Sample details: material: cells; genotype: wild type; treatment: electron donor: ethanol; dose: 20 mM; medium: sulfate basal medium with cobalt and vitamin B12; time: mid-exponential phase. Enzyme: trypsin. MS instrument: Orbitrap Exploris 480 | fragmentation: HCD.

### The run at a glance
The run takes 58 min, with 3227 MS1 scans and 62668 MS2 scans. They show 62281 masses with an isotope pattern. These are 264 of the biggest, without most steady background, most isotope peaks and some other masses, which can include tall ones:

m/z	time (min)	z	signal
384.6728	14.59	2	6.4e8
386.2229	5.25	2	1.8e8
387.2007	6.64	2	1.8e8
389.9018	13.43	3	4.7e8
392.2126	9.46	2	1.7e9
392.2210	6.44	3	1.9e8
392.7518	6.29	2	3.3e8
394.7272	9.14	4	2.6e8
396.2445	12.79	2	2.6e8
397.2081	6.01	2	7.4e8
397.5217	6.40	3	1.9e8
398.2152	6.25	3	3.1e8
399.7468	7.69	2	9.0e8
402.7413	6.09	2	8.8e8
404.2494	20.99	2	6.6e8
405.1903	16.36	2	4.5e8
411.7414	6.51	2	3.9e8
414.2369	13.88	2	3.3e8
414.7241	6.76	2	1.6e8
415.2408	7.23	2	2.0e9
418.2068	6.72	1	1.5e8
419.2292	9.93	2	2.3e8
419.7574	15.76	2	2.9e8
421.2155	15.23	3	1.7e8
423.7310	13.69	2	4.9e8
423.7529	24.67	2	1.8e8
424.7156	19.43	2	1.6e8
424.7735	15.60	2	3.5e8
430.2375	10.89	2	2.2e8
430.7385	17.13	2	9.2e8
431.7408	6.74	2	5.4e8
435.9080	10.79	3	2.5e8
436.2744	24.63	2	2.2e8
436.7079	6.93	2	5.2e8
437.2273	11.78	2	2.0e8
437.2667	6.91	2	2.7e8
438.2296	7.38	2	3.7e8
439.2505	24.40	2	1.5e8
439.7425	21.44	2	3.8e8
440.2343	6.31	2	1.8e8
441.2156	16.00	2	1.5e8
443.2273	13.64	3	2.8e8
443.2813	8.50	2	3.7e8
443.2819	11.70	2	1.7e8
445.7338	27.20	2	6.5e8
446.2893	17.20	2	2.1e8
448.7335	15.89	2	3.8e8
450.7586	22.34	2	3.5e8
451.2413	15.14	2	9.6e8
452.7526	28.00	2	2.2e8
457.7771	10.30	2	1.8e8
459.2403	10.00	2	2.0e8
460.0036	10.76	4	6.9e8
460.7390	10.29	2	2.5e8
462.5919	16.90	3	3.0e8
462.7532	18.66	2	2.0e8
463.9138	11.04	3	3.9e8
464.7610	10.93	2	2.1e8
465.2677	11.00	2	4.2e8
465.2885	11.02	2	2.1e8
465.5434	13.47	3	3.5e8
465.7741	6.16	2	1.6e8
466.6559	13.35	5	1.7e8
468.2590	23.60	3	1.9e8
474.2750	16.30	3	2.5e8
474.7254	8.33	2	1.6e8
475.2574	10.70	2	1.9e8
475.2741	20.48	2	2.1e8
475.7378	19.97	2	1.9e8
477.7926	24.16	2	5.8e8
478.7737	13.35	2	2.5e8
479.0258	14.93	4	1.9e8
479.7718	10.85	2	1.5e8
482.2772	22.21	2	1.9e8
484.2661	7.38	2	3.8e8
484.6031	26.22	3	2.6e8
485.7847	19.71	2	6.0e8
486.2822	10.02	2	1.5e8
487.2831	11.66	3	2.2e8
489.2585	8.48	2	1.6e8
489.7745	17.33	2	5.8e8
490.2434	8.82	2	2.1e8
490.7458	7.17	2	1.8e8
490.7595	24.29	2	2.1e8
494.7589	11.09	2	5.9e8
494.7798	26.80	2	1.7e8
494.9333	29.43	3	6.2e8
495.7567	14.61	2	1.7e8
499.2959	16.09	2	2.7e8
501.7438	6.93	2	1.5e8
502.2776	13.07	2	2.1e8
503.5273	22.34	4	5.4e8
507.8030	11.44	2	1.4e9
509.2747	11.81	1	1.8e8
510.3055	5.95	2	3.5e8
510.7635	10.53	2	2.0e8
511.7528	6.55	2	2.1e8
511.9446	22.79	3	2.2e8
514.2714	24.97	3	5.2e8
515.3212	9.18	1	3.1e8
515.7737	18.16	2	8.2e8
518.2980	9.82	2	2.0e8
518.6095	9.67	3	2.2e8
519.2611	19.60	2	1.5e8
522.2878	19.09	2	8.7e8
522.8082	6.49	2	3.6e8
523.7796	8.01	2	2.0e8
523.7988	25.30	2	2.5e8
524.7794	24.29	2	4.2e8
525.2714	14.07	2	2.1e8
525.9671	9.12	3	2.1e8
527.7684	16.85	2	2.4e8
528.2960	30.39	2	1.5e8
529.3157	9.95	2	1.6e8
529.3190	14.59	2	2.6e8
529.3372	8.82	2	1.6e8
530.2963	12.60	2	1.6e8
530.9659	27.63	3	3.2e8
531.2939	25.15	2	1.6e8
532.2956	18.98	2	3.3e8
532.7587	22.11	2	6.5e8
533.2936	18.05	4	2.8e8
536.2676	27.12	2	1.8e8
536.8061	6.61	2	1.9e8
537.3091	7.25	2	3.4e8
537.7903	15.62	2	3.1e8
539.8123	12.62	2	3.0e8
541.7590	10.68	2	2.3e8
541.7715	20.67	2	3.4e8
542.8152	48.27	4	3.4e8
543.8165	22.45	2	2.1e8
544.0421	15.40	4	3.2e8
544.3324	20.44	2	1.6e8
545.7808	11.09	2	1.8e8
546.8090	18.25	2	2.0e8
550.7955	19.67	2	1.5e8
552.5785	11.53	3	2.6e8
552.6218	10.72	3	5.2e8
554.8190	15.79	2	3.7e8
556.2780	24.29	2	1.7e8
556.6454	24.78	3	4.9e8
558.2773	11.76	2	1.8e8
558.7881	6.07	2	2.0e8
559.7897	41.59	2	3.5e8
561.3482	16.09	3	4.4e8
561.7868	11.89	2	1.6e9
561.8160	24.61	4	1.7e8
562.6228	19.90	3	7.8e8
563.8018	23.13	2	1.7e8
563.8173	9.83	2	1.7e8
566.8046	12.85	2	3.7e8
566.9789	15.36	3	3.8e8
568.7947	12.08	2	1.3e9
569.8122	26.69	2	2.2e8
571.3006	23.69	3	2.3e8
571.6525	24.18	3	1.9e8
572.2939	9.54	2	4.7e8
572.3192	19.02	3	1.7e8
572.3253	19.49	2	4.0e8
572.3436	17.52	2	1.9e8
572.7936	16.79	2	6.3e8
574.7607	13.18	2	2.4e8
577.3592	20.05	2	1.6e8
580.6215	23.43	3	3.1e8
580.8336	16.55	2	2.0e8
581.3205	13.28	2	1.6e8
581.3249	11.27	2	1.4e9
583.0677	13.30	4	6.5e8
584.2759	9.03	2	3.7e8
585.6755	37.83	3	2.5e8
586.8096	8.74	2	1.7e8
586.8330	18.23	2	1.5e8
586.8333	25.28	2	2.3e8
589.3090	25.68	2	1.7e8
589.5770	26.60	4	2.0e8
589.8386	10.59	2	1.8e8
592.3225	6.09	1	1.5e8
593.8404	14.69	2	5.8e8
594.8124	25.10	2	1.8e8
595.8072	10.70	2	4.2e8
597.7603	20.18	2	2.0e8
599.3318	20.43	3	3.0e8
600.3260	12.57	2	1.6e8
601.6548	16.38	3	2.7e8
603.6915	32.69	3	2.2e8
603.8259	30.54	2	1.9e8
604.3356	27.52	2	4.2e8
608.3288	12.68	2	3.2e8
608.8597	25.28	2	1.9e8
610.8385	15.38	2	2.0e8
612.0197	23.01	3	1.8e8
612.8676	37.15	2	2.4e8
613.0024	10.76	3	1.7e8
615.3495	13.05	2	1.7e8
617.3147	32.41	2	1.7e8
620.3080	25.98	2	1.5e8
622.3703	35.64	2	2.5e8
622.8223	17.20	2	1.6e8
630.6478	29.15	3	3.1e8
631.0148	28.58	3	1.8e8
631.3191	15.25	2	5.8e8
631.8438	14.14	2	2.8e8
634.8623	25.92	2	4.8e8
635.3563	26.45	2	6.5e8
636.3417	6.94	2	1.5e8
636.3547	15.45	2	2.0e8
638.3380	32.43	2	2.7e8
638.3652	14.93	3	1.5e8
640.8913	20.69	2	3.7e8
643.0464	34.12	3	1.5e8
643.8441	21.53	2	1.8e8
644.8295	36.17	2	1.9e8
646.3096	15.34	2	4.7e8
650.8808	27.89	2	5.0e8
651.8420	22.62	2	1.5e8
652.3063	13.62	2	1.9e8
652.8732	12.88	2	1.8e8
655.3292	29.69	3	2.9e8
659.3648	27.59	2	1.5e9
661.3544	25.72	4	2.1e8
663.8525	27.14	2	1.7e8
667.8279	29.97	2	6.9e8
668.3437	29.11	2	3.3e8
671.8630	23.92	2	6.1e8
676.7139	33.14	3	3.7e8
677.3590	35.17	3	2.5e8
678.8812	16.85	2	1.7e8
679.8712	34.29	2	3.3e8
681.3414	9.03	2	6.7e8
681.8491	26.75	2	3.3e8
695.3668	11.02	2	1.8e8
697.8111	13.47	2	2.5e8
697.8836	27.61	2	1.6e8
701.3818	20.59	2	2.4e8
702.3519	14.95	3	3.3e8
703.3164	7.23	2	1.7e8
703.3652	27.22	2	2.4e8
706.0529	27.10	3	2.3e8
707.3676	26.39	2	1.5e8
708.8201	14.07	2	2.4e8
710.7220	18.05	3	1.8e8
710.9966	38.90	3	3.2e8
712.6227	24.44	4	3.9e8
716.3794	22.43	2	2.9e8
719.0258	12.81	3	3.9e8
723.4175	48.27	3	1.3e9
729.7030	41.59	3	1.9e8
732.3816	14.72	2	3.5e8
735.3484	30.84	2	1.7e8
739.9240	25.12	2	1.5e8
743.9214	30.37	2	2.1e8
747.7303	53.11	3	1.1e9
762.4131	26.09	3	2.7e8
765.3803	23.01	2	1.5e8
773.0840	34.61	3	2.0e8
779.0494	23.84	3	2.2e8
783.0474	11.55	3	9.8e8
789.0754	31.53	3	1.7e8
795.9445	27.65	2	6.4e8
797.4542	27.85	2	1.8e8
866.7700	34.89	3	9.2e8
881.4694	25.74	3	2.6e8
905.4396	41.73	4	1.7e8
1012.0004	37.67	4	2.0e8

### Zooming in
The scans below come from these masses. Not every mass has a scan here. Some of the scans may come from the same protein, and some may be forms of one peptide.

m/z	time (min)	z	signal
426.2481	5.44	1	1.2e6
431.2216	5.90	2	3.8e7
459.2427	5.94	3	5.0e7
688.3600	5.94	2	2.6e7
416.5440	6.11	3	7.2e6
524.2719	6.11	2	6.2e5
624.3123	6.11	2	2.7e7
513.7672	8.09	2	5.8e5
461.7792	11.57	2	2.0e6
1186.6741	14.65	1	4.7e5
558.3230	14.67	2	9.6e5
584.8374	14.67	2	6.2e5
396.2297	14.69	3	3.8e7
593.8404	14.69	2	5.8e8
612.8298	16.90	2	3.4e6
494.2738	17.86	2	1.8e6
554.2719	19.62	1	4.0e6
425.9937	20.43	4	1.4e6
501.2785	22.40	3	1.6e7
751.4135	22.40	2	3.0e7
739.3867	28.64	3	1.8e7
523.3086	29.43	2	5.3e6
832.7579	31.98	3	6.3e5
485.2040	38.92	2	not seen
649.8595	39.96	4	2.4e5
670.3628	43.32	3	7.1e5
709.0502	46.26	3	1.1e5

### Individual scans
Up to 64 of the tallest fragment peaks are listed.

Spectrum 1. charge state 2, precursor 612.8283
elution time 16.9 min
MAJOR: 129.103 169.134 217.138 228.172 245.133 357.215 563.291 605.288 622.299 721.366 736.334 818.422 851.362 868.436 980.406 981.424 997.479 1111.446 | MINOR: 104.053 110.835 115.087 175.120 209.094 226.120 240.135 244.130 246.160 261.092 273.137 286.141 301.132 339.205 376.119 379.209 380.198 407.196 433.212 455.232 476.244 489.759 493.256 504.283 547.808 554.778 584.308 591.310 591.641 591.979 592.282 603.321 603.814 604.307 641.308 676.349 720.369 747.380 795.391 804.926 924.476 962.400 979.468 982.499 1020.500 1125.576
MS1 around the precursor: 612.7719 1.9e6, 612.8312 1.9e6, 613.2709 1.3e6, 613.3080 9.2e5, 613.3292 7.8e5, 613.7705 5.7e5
Best match: VKEFVENGFR - near certain, 99%
Protein: 5'-nucleotidase SurE (surE, A0A4P6HMA3, Solidesulfovibrio carbinolicus)
Annotation:
  175.120 y1
  379.209 y3
  493.256 y4
  622.299 y5
  721.366 y6
  868.436 y7
  997.479 y8
  1125.576 y9
  563.291 y9^2
  228.172 b2
  357.215 b3
  504.283 b4
  979.468 y8-18
  554.778 y9-17^2
  339.205 b3-18
  603.814 p-18^2
  604.307 p-17^2
Probable co-eluting peptide: LMEDMETEAR, charge 2, m/z 612.77; its peaks: b2 245.133, y2 246.160, y5 605.288, y6 736.334, y7 851.362, y8 980.406, y9 1111.446

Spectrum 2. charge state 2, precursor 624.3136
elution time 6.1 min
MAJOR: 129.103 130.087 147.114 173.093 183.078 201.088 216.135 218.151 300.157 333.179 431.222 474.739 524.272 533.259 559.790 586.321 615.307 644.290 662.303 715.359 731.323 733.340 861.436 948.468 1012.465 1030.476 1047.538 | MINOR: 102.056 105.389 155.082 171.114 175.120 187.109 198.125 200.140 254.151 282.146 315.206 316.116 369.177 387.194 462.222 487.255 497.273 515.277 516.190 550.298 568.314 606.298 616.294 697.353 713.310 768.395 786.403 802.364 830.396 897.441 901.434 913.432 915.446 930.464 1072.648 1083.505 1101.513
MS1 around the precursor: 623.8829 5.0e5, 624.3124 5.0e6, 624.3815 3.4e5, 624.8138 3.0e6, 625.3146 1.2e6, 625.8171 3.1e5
Best match: EAVSKAEAEDAK - near certain, 99%
Protein: Large ribosomal subunit protein bL12 (rplL, A0A4P6HZR0, Solidesulfovibrio carbinolicus)
Annotation:
  147.114 y1
  218.151 y2
  333.179 y3
  462.222 y4
  533.259 y5
  662.303 y6
  733.340 y7
  861.436 y8
  431.222 y8^2
  948.468 y9
  474.739 y9^2
  1047.538 y10
  524.272 y10^2
  559.790 y11^2
  201.088 b2
  300.157 b3
  387.194 b4
  586.321 b6
  715.359 b7
  786.403 b8
  915.446 b9
  1030.476 b10
  1101.513 b11
  129.103 y1-18
  130.087 y1-17
  200.140 y2-18
  644.290 y6-18
  930.464 y9-18
  183.078 b2-18
  282.146 b3-18
  369.177 b4-18
  497.273 b5-18
  568.314 b6-18
  697.353 b7-18
  768.395 b8-18
  897.441 b9-18
  1012.465 b10-18
  1083.505 b11-18
  102.056 a1
  173.093 a2
  615.307 p-18^2
  171.114 internal AV
  187.109 internal VS
  198.125 internal SK-18
  216.135 internal SK
  315.206 internal VSK
  316.116 internal AED

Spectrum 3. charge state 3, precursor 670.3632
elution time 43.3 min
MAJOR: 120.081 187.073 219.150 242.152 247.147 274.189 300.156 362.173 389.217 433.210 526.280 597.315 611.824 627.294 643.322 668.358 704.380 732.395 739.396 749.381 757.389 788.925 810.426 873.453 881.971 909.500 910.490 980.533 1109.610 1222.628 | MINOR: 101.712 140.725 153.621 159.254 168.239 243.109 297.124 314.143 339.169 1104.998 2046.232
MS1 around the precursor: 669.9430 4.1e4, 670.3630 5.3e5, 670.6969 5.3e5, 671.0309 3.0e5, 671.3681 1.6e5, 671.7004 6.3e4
Best match: FVDALGALNQAVAAAAHDVR - near certain, 99%
Protein: Adenosylcobinamide kinase (C3Y92_02910, A0A4P6HHK0, Solidesulfovibrio carbinolicus)
Annotation:
  274.189 y2
  389.217 y3
  526.280 y4
  597.315 y5
  668.358 y6
  739.396 y7
  810.426 y8
  909.500 y9
  980.533 y10
  1222.628 y12
  611.824 y12^2
  732.395 y15^2
  788.925 y16^2
  881.971 y18^2
  247.147 b2
  362.173 b3
  433.210 b4
  873.453 y18-17^2
  219.150 a2
  187.073 internal DA
  242.152 internal ALG
  243.109 internal NQ
  300.156 internal DAL
  120.081 imm. F

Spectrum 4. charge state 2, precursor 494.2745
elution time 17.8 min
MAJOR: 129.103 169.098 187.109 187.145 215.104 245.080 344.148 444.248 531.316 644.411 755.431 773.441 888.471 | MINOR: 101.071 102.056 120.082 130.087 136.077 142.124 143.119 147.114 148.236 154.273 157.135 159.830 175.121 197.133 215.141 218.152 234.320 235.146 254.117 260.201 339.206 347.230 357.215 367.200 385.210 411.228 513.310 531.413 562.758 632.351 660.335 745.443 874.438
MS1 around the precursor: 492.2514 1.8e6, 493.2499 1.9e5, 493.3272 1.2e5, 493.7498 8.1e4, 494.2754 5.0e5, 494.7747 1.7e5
Best match: VDELPSSIK - near certain, 99%
Protein: Large ribosomal subunit protein bL12 (rplL, A0A4P6HZR0, Solidesulfovibrio carbinolicus)
Annotation:
  147.114 y1
  260.201 y2
  347.230 y3
  531.316 y5
  773.441 y7
  888.471 y8
  215.104 b2
  344.148 b3
  129.103 y1-18
  130.087 y1-17
  513.310 y5-18
  755.431 y7-18
  187.109 a2
  245.080 internal DE
  385.210 internal LPSS
  102.056 imm. E

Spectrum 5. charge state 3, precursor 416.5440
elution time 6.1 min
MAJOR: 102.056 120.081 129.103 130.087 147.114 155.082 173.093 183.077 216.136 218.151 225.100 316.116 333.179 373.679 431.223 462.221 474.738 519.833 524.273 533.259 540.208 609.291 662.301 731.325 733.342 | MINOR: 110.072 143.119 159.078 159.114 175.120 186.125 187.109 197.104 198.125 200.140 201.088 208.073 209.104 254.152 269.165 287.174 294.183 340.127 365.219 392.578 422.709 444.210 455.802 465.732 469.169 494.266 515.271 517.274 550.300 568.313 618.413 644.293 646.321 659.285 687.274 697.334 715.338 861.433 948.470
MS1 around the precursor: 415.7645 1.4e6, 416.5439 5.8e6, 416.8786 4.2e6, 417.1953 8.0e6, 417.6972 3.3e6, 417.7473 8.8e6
The same neutral mass as scan 2, at another charge and at about the same time. Recurring here: scan 2's y5, y6, y7, y8, y8^2, y9, y9^2 and y10^2.
Best match: EAVSKAEAEDAK - near certain, 99%
Protein: Large ribosomal subunit protein bL12 (rplL, A0A4P6HZR0, Solidesulfovibrio carbinolicus)
Annotation:
  147.114 y1
  218.151 y2
  333.179 y3
  462.221 y4
  533.259 y5
  662.301 y6
  733.342 y7
  861.433 y8
  431.223 y8^2
  948.470 y9
  474.738 y9^2
  524.273 y10^2
  201.088 b2
  129.103 y1-18
  130.087 y1-17
  200.140 y2-18
  444.210 y4-18
  644.293 y6-18
  422.709 y8-17^2
  465.732 y9-18^2
  515.271 y10-18^2
  183.077 b2-18
  568.313 b6-18
  102.056 a1
  173.093 a2
  159.114 internal VS-28
  187.109 internal VS
  198.125 internal SK-18
  216.136 internal SK
  269.165 internal SKA-18
  287.174 internal SKA
  316.116 internal AED
Probable co-eluting peptide: SHDEAFK, charge 2, m/z 417.20; its peaks: b2 225.100, y2 294.183, b3 340.127, y3 365.219, b4 469.169, y4 494.266, b5 540.208, y5 609.291, b6 687.274

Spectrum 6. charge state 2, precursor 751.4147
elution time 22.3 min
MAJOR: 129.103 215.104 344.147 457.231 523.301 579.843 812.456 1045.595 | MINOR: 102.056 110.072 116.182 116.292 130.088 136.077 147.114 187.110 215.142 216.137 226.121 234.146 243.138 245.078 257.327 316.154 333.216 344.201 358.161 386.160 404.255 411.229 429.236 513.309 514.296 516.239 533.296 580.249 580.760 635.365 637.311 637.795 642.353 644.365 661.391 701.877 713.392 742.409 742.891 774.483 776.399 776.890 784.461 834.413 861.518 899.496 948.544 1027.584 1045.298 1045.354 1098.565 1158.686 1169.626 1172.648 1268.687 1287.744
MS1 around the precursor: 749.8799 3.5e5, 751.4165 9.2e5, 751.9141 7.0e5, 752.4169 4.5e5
Compared with scan 4, this peptide measures about 514.28 Da heavier. Shared peaks include scan 4's b2, b3 and y1. Shifted by that mass: that scan's y2 to 774.483 (y7 here), y3 to 861.518 (y8 here), y5 to 1045.595 (y10 here).
Best match: VDELPSSIKEAVSK - near certain, 99%
Protein: Large ribosomal subunit protein bL12 (rplL, A0A4P6HZR0, Solidesulfovibrio carbinolicus)
Annotation:
  147.114 y1
  234.146 y2
  333.216 y3
  404.255 y4
  533.296 y5
  661.391 y6
  774.483 y7
  861.518 y8
  948.544 y9
  1045.595 y10
  523.301 y10^2
  1158.686 y11
  579.843 y11^2
  644.365 y12^2
  701.877 y13^2
  215.104 b2
  344.147 b3
  457.231 b4
  1098.565 b10
  1169.626 b11
  1268.687 b12
  129.103 y1-18
  130.088 y1-17
  216.137 y2-18
  1027.584 y10-18
  514.296 y10-18^2
  635.365 y12-18^2
  187.110 a2
  316.154 a3
  429.236 a4
  742.409 p-18^2
  742.891 p-17^2
  215.142 internal EL-28
  243.138 internal EL
  245.078 internal DE
  358.161 internal DEL
  513.309 internal PSSIK
  642.353 internal PSSIKE
  102.056 imm. E

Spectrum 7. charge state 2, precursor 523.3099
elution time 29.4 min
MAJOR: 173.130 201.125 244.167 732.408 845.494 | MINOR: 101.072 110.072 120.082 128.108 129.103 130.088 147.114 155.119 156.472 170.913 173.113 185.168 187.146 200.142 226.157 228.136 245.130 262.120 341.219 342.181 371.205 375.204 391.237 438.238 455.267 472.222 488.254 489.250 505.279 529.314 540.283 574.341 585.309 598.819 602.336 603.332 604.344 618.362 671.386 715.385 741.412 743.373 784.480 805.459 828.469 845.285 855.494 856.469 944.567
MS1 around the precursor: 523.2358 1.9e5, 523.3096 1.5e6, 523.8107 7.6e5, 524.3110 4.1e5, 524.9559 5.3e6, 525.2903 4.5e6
Best match: TVLNLNFPK - near certain, 99%
Protein: 5'-nucleotidase SurE (surE, A0A4P6HMA3, Solidesulfovibrio carbinolicus)
Annotation:
  147.114 y1
  244.167 y2
  391.237 y3
  505.279 y4
  618.362 y5
  732.408 y6
  845.494 y7
  944.567 y8
  201.125 b2
  129.103 y1-18
  130.088 y1-17
  226.157 y2-18
  488.254 y4-17
  715.385 y6-17
  828.469 y7-17
  173.130 a2
  200.142 internal LN-28
  228.136 internal LN
  245.130 internal FP
  262.120 internal NF
  341.219 internal LNL
  342.181 internal NLN
  375.204 internal LNF
  455.267 internal LNLN
  489.250 internal NLNF
  120.082 imm. F

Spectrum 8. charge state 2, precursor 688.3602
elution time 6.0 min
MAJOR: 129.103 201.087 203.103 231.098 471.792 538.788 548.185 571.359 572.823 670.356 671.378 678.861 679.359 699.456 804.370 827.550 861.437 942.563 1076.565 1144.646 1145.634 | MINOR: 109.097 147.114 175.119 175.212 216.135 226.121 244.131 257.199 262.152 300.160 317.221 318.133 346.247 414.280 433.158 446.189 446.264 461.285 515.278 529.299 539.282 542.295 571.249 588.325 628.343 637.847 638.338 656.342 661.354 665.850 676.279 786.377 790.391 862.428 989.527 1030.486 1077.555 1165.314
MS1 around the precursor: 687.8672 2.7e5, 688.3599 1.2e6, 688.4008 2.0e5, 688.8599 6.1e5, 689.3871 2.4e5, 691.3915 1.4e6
Relative to scan 2, the neutral mass is about 128.09 Da heavier. Recurring here: scan 2's b2, b3, b10 and y1. Moved by the same mass: that scan's b4 to 515.278 (b5 here), y2 to 346.247 (y3 here), y5 to 661.354 (y6 here), y6 to 790.391 (y7 here), y7 to 861.437 (y8 here).
Best match: EAVSKAEAEDAKK - near certain, 99%
Protein: Large ribosomal subunit protein bL12 (rplL, A0A4P6HZR0, Solidesulfovibrio carbinolicus)
Annotation:
  147.114 y1
  346.247 y3
  661.354 y6
  790.391 y7
  861.437 y8
  989.527 y9
  1076.565 y10
  538.788 y10^2
  588.325 y11^2
  201.087 b2
  300.160 b3
  515.278 b5
  1030.486 b10
  129.103 y1-18
  257.199 y2-18
  679.359 p-18^2

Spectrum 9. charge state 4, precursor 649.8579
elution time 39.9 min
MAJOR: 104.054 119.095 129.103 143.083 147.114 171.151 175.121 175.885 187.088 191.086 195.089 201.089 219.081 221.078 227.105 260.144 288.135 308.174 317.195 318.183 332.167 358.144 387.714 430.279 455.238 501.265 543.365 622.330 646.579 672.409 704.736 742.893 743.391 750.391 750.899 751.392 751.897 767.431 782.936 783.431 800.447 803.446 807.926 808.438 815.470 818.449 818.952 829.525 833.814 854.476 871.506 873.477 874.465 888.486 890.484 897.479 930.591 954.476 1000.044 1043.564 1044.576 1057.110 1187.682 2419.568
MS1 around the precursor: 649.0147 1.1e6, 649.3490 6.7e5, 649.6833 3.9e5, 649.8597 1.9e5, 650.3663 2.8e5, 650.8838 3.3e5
Best match: GHITLTPLRFELADAASMEILAAR - very likely, 90%
Protein: 5'-nucleotidase SurE (surE, A0A4P6HMA3, Solidesulfovibrio carbinolicus)
Annotation:
  175.121 y1
  317.195 y3
  430.279 y4
  543.365 y5
  672.409 y6
  803.446 y7
  890.484 y8
  195.089 b2
  308.174 b3
  782.936 b14^2
  818.449 b15^2
  897.479 b17^2
  815.470 b8-18
  888.486 b17-18^2
  104.054 imm. M
  783.431 b14^2 iso1
  818.952 b15^2 iso1

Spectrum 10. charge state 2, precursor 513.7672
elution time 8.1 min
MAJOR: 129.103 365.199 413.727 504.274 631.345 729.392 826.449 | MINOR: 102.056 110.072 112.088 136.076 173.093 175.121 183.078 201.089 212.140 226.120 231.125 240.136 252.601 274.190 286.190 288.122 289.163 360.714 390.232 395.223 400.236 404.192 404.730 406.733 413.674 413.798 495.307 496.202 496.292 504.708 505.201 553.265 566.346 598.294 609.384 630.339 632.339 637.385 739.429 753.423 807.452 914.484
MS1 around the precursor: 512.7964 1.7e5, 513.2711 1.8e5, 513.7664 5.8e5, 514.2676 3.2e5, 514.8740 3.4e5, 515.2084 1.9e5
Best match: EAPPQTEVR - near certain, 99%
Protein: diguanylate cyclase (C3Y92_00950, A0A4P6HFF3, Solidesulfovibrio carbinolicus)
Annotation:
  175.121 y1
  274.190 y2
  504.274 y4
  632.339 y5
  729.392 y6
  365.199 y6^2
  826.449 y7
  413.727 y7^2
  201.089 b2
  183.078 b2-18
  102.056 a1
  173.093 a2
  226.120 internal PQ
  553.265 internal PPQTE
  112.088 imm. R-17

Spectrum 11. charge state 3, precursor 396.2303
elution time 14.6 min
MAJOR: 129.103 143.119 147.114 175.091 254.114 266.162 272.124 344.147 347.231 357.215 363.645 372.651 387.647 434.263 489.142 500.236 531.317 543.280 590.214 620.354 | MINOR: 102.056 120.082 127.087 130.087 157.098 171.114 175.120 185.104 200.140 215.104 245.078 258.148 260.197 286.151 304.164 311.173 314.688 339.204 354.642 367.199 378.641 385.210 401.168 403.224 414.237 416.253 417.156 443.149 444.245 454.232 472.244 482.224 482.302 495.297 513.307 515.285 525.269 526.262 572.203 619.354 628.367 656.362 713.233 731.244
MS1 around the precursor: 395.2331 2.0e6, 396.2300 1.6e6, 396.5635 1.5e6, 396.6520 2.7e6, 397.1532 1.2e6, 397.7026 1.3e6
Relative to scan 4, this peptide measures about 199.13 Da heavier. The peaks in common include scan 4's y1, y2, y3 and y5. Moved by the same mass: that scan's b2 to 414.237 (b4 here), b3 to 543.280 (b5 here).
Best match: AKVDELPSSIK - near certain, 99%
Protein: Large ribosomal subunit protein bL12 (rplL, A0A4P6HZR0, Solidesulfovibrio carbinolicus)
Annotation:
  147.114 y1
  260.197 y2
  347.231 y3
  434.263 y4
  531.317 y5
  266.162 y5^2
  200.140 b2
  414.237 b4
  543.280 b5
  656.362 b6
  129.103 y1-18
  130.087 y1-17
  416.253 y4-18
  513.307 y5-18
  525.269 b5-18
  515.285 a5
  628.367 a6
  215.104 internal VD
  245.078 internal DE
  254.114 internal PSS-18
  272.124 internal PSS
  344.147 internal VDE
  385.210 internal LPSS
  472.244 internal KVDE
  102.056 imm. E

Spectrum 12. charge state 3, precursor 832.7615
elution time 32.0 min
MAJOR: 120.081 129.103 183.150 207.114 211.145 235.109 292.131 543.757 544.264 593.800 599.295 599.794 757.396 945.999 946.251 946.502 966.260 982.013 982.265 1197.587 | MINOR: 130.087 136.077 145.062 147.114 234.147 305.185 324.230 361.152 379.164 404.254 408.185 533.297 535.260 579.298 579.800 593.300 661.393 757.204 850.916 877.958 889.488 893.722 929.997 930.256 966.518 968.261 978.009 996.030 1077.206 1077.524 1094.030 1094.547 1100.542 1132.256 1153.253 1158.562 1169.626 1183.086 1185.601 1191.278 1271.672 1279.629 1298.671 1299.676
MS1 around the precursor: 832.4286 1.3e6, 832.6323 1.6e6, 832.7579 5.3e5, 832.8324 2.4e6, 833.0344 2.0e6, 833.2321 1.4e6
Best match: GRDYHWLTGVIPPEALTPDSDR picked at isotope +1 - toss-up, 45% / another sequence or form - toss-up, 55%
Protein: 5'-nucleotidase SurE (surE, A0A4P6HMA3, Solidesulfovibrio carbinolicus), if the peptide is right
Annotation:
  1100.542 y10
  1197.587 y11
  599.295 y11^2
  408.185 b6^2
  543.757 b9^2
  1185.601 b10
  593.300 b10^2
  1298.671 b11
  535.260 b9-17^2
  1094.547 b20-18^2
  136.077 imm. Y
  593.800 b10^2 iso1
  599.794 y11^2 iso1
  1299.676 b11 iso1

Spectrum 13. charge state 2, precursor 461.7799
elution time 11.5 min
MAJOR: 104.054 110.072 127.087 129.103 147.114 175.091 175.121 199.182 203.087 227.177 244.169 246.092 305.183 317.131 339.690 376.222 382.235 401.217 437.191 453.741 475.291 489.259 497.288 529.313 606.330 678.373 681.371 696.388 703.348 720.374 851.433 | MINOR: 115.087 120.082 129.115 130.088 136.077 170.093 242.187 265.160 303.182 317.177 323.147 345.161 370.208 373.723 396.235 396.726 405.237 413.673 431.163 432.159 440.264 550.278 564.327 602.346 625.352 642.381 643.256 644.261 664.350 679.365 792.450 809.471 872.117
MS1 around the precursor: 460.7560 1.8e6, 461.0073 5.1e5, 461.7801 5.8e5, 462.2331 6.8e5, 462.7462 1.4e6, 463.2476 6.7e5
Best match: LLAQGPAPR - near certain, 99%
Protein: Adenosylcobinamide kinase (C3Y92_02910, A0A4P6HHK0, Solidesulfovibrio carbinolicus)
Annotation:
  175.121 y1
  440.264 y4
  497.288 y5
  625.352 y6
  696.388 y7
  809.471 y8
  405.237 y8^2
  227.177 b2
  679.365 y7-17
  792.450 y8-17
  396.726 y8-17^2
  199.182 a2
  129.115 imm. R
Probable co-eluting peptide: AMNMVASAK, charge 2, m/z 461.73; its peaks: y1 147.114, b2 203.087, y3 305.183, b3 317.131, y4 376.222, y5 475.291, y6 606.330, y7 720.374

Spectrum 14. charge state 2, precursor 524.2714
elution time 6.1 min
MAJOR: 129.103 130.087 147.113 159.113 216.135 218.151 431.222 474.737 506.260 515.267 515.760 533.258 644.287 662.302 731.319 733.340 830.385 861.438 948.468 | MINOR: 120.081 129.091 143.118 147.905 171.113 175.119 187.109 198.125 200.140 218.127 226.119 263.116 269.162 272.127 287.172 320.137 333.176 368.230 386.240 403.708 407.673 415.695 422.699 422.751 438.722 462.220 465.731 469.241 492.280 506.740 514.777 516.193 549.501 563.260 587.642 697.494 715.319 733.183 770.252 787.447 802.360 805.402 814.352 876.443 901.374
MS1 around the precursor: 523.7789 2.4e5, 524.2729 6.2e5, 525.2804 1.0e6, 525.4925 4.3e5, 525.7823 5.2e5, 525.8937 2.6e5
Against scan 5, the neutral mass is about 200.08 Da lighter. The two peak together, so the shorter may have broken off the longer in the ion source. Shared peaks include that scan's y4, y5, y6, y7, y8, y8^2, y9 and y9^2.
Best match: VSKAEAEDAK - near certain, 99%
Protein: Large ribosomal subunit protein bL12 (rplL, A0A4P6HZR0, Solidesulfovibrio carbinolicus)
Annotation:
  147.113 y1
  218.151 y2
  333.176 y3
  462.220 y4
  533.258 y5
  662.302 y6
  733.340 y7
  861.438 y8
  431.222 y8^2
  948.468 y9
  474.737 y9^2
  187.109 b2
  386.240 b4
  830.385 b8
  129.103 y1-18
  130.087 y1-17
  200.140 y2-18
  644.287 y6-18
  465.731 y9-18^2
  368.230 b4-18
  159.113 a2
  515.267 p-18^2
  515.760 p-17^2
  198.125 internal SK-18
  216.135 internal SK
  269.162 internal SKA-18
  272.127 internal AEA
  287.172 internal SKA

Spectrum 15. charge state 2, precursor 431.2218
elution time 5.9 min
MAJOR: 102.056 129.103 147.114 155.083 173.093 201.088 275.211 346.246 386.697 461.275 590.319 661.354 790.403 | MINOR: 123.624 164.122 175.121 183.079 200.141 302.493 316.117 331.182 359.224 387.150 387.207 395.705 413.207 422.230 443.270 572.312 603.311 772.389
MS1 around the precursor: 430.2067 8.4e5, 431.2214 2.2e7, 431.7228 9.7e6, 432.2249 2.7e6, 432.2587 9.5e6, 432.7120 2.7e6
Relative to scan 8, the neutral mass is about 514.28 Da lighter. The peaks in common include scan 8's y1, y3, y6 and y7. Shifted by that mass, divided by the ion's charge: scan 8's y11^2 to 331.182 (y6^2 here).
Best match: AEAEDAKK - near certain, 99%
Protein: Large ribosomal subunit protein bL12 (rplL, A0A4P6HZR0, Solidesulfovibrio carbinolicus)
Annotation:
  147.114 y1
  275.211 y2
  346.246 y3
  461.275 y4
  590.319 y5
  661.354 y6
  331.182 y6^2
  790.403 y7
  395.705 y7^2
  201.088 b2
  129.103 y1-18
  443.270 y4-18
  572.312 y5-18
  772.389 y7-18
  386.697 y7-18^2
  183.079 b2-18
  173.093 a2
  200.141 internal AK
  316.117 internal AED
  102.056 imm. E

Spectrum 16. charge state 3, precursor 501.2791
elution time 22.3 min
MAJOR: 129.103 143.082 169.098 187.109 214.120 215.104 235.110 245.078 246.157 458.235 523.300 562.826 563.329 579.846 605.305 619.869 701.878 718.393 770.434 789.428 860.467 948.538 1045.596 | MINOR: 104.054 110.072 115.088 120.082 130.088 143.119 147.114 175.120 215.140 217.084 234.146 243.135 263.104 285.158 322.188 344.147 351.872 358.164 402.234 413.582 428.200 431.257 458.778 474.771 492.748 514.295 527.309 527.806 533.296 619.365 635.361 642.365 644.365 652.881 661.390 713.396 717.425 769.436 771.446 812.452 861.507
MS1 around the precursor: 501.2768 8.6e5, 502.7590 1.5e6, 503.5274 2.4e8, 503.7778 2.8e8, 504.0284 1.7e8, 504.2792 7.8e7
Same neutral mass as scan 6, in a different charge state and at about the same time. Recurring here: scan 6's y6, y8, y9, y10, y10^2, y11^2, y12^2 and y13^2.
Best match: VDELPSSIKEAVSK - near certain, 99%
Protein: Large ribosomal subunit protein bL12 (rplL, A0A4P6HZR0, Solidesulfovibrio carbinolicus)
Annotation:
  147.114 y1
  234.146 y2
  533.296 y5
  661.390 y6
  861.507 y8
  431.257 y8^2
  948.538 y9
  474.771 y9^2
  1045.596 y10
  523.300 y10^2
  579.846 y11^2
  644.365 y12^2
  701.878 y13^2
  215.104 b2
  344.147 b3
  129.103 y1-18
  130.088 y1-17
  514.295 y10-18^2
  635.361 y12-18^2
  187.109 a2
  215.140 internal EL-28
  217.084 internal DE-28
  243.135 internal EL
  245.078 internal DE
  358.164 internal DEL
Probable co-eluting peptide: AAAALFPDAR, charge 2, m/z 501.77; its peaks: b2 143.082, y1 175.120, b3 214.120, y2 246.157, b4 285.158, y4 458.235, y5 605.305, b7 642.365, y6 718.393, y7 789.428, y8 860.467

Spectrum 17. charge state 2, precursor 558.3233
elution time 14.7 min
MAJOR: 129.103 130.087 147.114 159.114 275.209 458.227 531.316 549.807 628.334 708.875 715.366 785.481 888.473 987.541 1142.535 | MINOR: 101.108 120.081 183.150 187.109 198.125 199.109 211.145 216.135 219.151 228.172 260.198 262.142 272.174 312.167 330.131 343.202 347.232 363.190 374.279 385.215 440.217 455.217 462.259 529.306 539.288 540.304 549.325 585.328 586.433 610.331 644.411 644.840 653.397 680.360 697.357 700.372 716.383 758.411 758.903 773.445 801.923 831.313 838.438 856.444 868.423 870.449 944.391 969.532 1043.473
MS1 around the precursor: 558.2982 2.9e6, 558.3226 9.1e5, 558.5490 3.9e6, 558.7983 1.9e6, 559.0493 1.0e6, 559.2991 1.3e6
Against scan 11, the neutral mass is about 71.04 Da lighter. The two peak together, so the shorter may have broken off the longer in the ion source. The peaks in common include scan 11's y1, y2, y3 and y5. Shifted by that mass: scan 11's b4 to 343.202 (b3 here), b6 to 585.328 (b5 here).
Best match: KVDELPSSIK - near certain, 99%
Protein: Large ribosomal subunit protein bL12 (rplL, A0A4P6HZR0, Solidesulfovibrio carbinolicus)
Annotation:
  147.114 y1
  260.198 y2
  347.232 y3
  531.316 y5
  773.445 y7
  888.473 y8
  987.541 y9
  228.172 b2
  343.202 b3
  585.328 b5
  385.215 b7^2
  856.444 b8
  969.532 b9
  129.103 y1-18
  130.087 y1-17
  211.145 b2-17
  455.217 b4-17
  838.438 b8-18
  101.108 a1
  549.807 p-17^2

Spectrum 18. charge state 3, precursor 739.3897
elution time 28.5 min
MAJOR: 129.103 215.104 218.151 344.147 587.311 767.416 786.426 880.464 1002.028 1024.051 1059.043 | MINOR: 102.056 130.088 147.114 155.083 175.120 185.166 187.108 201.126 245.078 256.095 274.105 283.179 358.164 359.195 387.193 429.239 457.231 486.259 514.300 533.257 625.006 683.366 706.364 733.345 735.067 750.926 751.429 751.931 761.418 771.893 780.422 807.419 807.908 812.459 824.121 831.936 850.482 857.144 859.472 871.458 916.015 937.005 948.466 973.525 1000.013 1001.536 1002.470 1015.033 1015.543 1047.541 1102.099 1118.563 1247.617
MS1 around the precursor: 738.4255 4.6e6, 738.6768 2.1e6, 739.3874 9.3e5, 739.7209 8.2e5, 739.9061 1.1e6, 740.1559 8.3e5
Compared with scan 16, the neutral mass is about 714.33 Da heavier. Shared peaks include that scan's b2, b3 and y1. Moved by the same mass, divided by the ion's charge: scan 16's y2 to 948.466 (y9 here), y5 to 1247.617 (y12 here), y9^2 to 831.936 (y16^2 here), y10^2 to 880.464 (y17^2 here), y11^2 to 937.005 (y18^2 here).
Best match: VDELPSSIKEAVSKAEAEDAK - near certain, 99%
Protein: Large ribosomal subunit protein bL12 (rplL, A0A4P6HZR0, Solidesulfovibrio carbinolicus)
Annotation:
  147.114 y1
  218.151 y2
  533.257 y5
  733.345 y7
  948.466 y9
  1047.541 y10
  1118.563 y11
  1247.617 y12
  831.936 y16^2
  880.464 y17^2
  937.005 y18^2
  625.006 y18^3
  1001.536 y19^2
  1059.043 y20^2
  706.364 y20^3
  215.104 b2
  344.147 b3
  457.231 b4
  1000.013 b19^2
  129.103 y1-18
  130.088 y1-17
  201.126 y2-17
  358.164 y7-18^2
  871.458 y17-18^2
  187.108 a2
  429.239 a4
  245.078 internal DE
  387.193 internal EAVS
  102.056 imm. E

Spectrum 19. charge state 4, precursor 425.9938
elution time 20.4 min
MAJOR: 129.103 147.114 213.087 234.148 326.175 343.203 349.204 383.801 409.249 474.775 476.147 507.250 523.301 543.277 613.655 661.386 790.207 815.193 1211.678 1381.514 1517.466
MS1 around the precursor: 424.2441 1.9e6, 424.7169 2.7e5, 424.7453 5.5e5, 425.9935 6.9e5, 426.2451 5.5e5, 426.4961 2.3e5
Against scan 16, the neutral mass is about 199.13 Da heavier. The peaks in common include that scan's y1, y2, y6, y9^2 and y10^2. Shifted by that mass: scan 16's b3 to 543.277 (b5 here).
Best match: AKVDELPSSIKEAVSK - very likely, 90%
Protein: Large ribosomal subunit protein bL12 (rplL, A0A4P6HZR0, Solidesulfovibrio carbinolicus)
Annotation:
  147.114 y1
  234.148 y2
  661.386 y6
  474.775 y9^2
  523.301 y10^2
  349.204 y10^3
  543.277 b5
  129.103 y1-18
  343.203 internal KVD

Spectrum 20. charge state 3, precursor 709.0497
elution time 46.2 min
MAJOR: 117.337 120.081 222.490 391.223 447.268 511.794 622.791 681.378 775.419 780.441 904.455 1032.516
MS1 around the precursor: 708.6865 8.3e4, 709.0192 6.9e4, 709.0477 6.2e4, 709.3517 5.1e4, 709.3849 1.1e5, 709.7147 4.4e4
Best match: ARDPGLAVIEAGAEAMDVLAR - very likely, 90%
Protein: Adenosylcobinamide kinase (C3Y92_02910, A0A4P6HHK0, Solidesulfovibrio carbinolicus)
Annotation:
  775.419 y7
  904.455 y8
  1032.516 y10
  681.378 b7
  780.441 b8
  447.268 b9^2
  511.794 b10^2

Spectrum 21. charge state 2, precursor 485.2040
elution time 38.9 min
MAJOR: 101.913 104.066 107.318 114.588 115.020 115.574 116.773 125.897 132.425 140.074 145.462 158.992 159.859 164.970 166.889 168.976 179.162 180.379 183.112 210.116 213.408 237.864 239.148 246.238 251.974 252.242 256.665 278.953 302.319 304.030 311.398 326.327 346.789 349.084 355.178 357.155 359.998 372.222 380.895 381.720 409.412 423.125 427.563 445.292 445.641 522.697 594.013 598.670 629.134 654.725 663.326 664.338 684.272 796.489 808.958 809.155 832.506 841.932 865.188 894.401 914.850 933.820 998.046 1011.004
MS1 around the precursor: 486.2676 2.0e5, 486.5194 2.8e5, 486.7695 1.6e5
Best match: no peptide assigned

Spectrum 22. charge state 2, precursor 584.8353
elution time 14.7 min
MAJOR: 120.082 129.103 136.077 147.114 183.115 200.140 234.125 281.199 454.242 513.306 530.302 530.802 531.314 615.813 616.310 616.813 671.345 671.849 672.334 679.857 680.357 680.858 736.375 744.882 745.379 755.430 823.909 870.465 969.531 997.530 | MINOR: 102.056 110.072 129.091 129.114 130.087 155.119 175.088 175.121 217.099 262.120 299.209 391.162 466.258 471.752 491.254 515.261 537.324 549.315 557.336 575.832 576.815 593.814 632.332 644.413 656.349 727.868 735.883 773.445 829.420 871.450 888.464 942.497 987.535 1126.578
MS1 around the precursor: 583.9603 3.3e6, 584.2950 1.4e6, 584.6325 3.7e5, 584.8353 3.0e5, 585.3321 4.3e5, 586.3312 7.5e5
Best match: no reliable match

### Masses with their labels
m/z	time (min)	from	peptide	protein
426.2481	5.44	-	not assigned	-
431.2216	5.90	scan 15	AEAEDAKK	rplL
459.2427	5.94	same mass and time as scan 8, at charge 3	EAVSKAEAEDAKK	rplL
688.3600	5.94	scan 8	EAVSKAEAEDAKK	rplL
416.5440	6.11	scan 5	EAVSKAEAEDAK	rplL
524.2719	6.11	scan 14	VSKAEAEDAK	rplL
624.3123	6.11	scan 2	EAVSKAEAEDAK	rplL
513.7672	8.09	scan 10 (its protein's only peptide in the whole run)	EAPPQTEVR	diguanylate cyclase (A0A4P6HFF3) (rests on one peptide)
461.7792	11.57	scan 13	LLAQGPAPR	Adenosylcobinamide kinase (A0A4P6HHK0)
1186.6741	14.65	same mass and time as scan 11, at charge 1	AKVDELPSSIK	rplL
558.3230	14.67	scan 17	KVDELPSSIK	rplL
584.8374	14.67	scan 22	not assigned	-
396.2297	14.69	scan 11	AKVDELPSSIK	rplL
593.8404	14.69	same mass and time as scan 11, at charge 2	AKVDELPSSIK	rplL
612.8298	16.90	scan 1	VKEFVENGFR	surE
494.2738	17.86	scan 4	VDELPSSIK	rplL
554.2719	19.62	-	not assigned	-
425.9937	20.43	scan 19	AKVDELPSSIKEAVSK	rplL
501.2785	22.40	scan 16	VDELPSSIKEAVSK	rplL
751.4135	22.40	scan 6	VDELPSSIKEAVSK	rplL
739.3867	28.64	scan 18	VDELPSSIKEAVSKAEAEDAK	rplL
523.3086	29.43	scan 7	TVLNLNFPK	surE
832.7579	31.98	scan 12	GRDYHWLTGVIPPEALTPDSDR picked at isotope +1 (only a guess)	surE, if the peptide is right
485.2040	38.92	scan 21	not assigned	-
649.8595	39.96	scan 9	GHITLTPLRFELADAASMEILAAR	surE
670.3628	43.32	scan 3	FVDALGALNQAVAAAAHDVR	Adenosylcobinamide kinase (A0A4P6HHK0)
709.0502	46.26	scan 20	ARDPGLAVIEAGAEAMDVLAR	Adenosylcobinamide kinase (A0A4P6HHK0)

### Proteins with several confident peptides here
- Scans 1, 7 and 9: 3 peptides of 5'-nucleotidase SurE (surE, A0A4P6HMA3, Solidesulfovibrio carbinolicus). These scans cover residues 54-63, 159-167 and 225-248 of its 255 residues. Scan 12 may belong here too.
- Scans 2, 4, 5, 6, 8, 11, 14, 15, 16, 17, 18 and 19: 10 peptides of Large ribosomal subunit protein bL12 (rplL, A0A4P6HZR0, Solidesulfovibrio carbinolicus). These scans cover residues 94-117 of its 129 residues.
- Scans 3, 13 and 20: 3 peptides of Adenosylcobinamide kinase (C3Y92_02910, A0A4P6HHK0, Solidesulfovibrio carbinolicus). These scans cover residues 20-28, 51-71 and 138-157 of its 172 residues.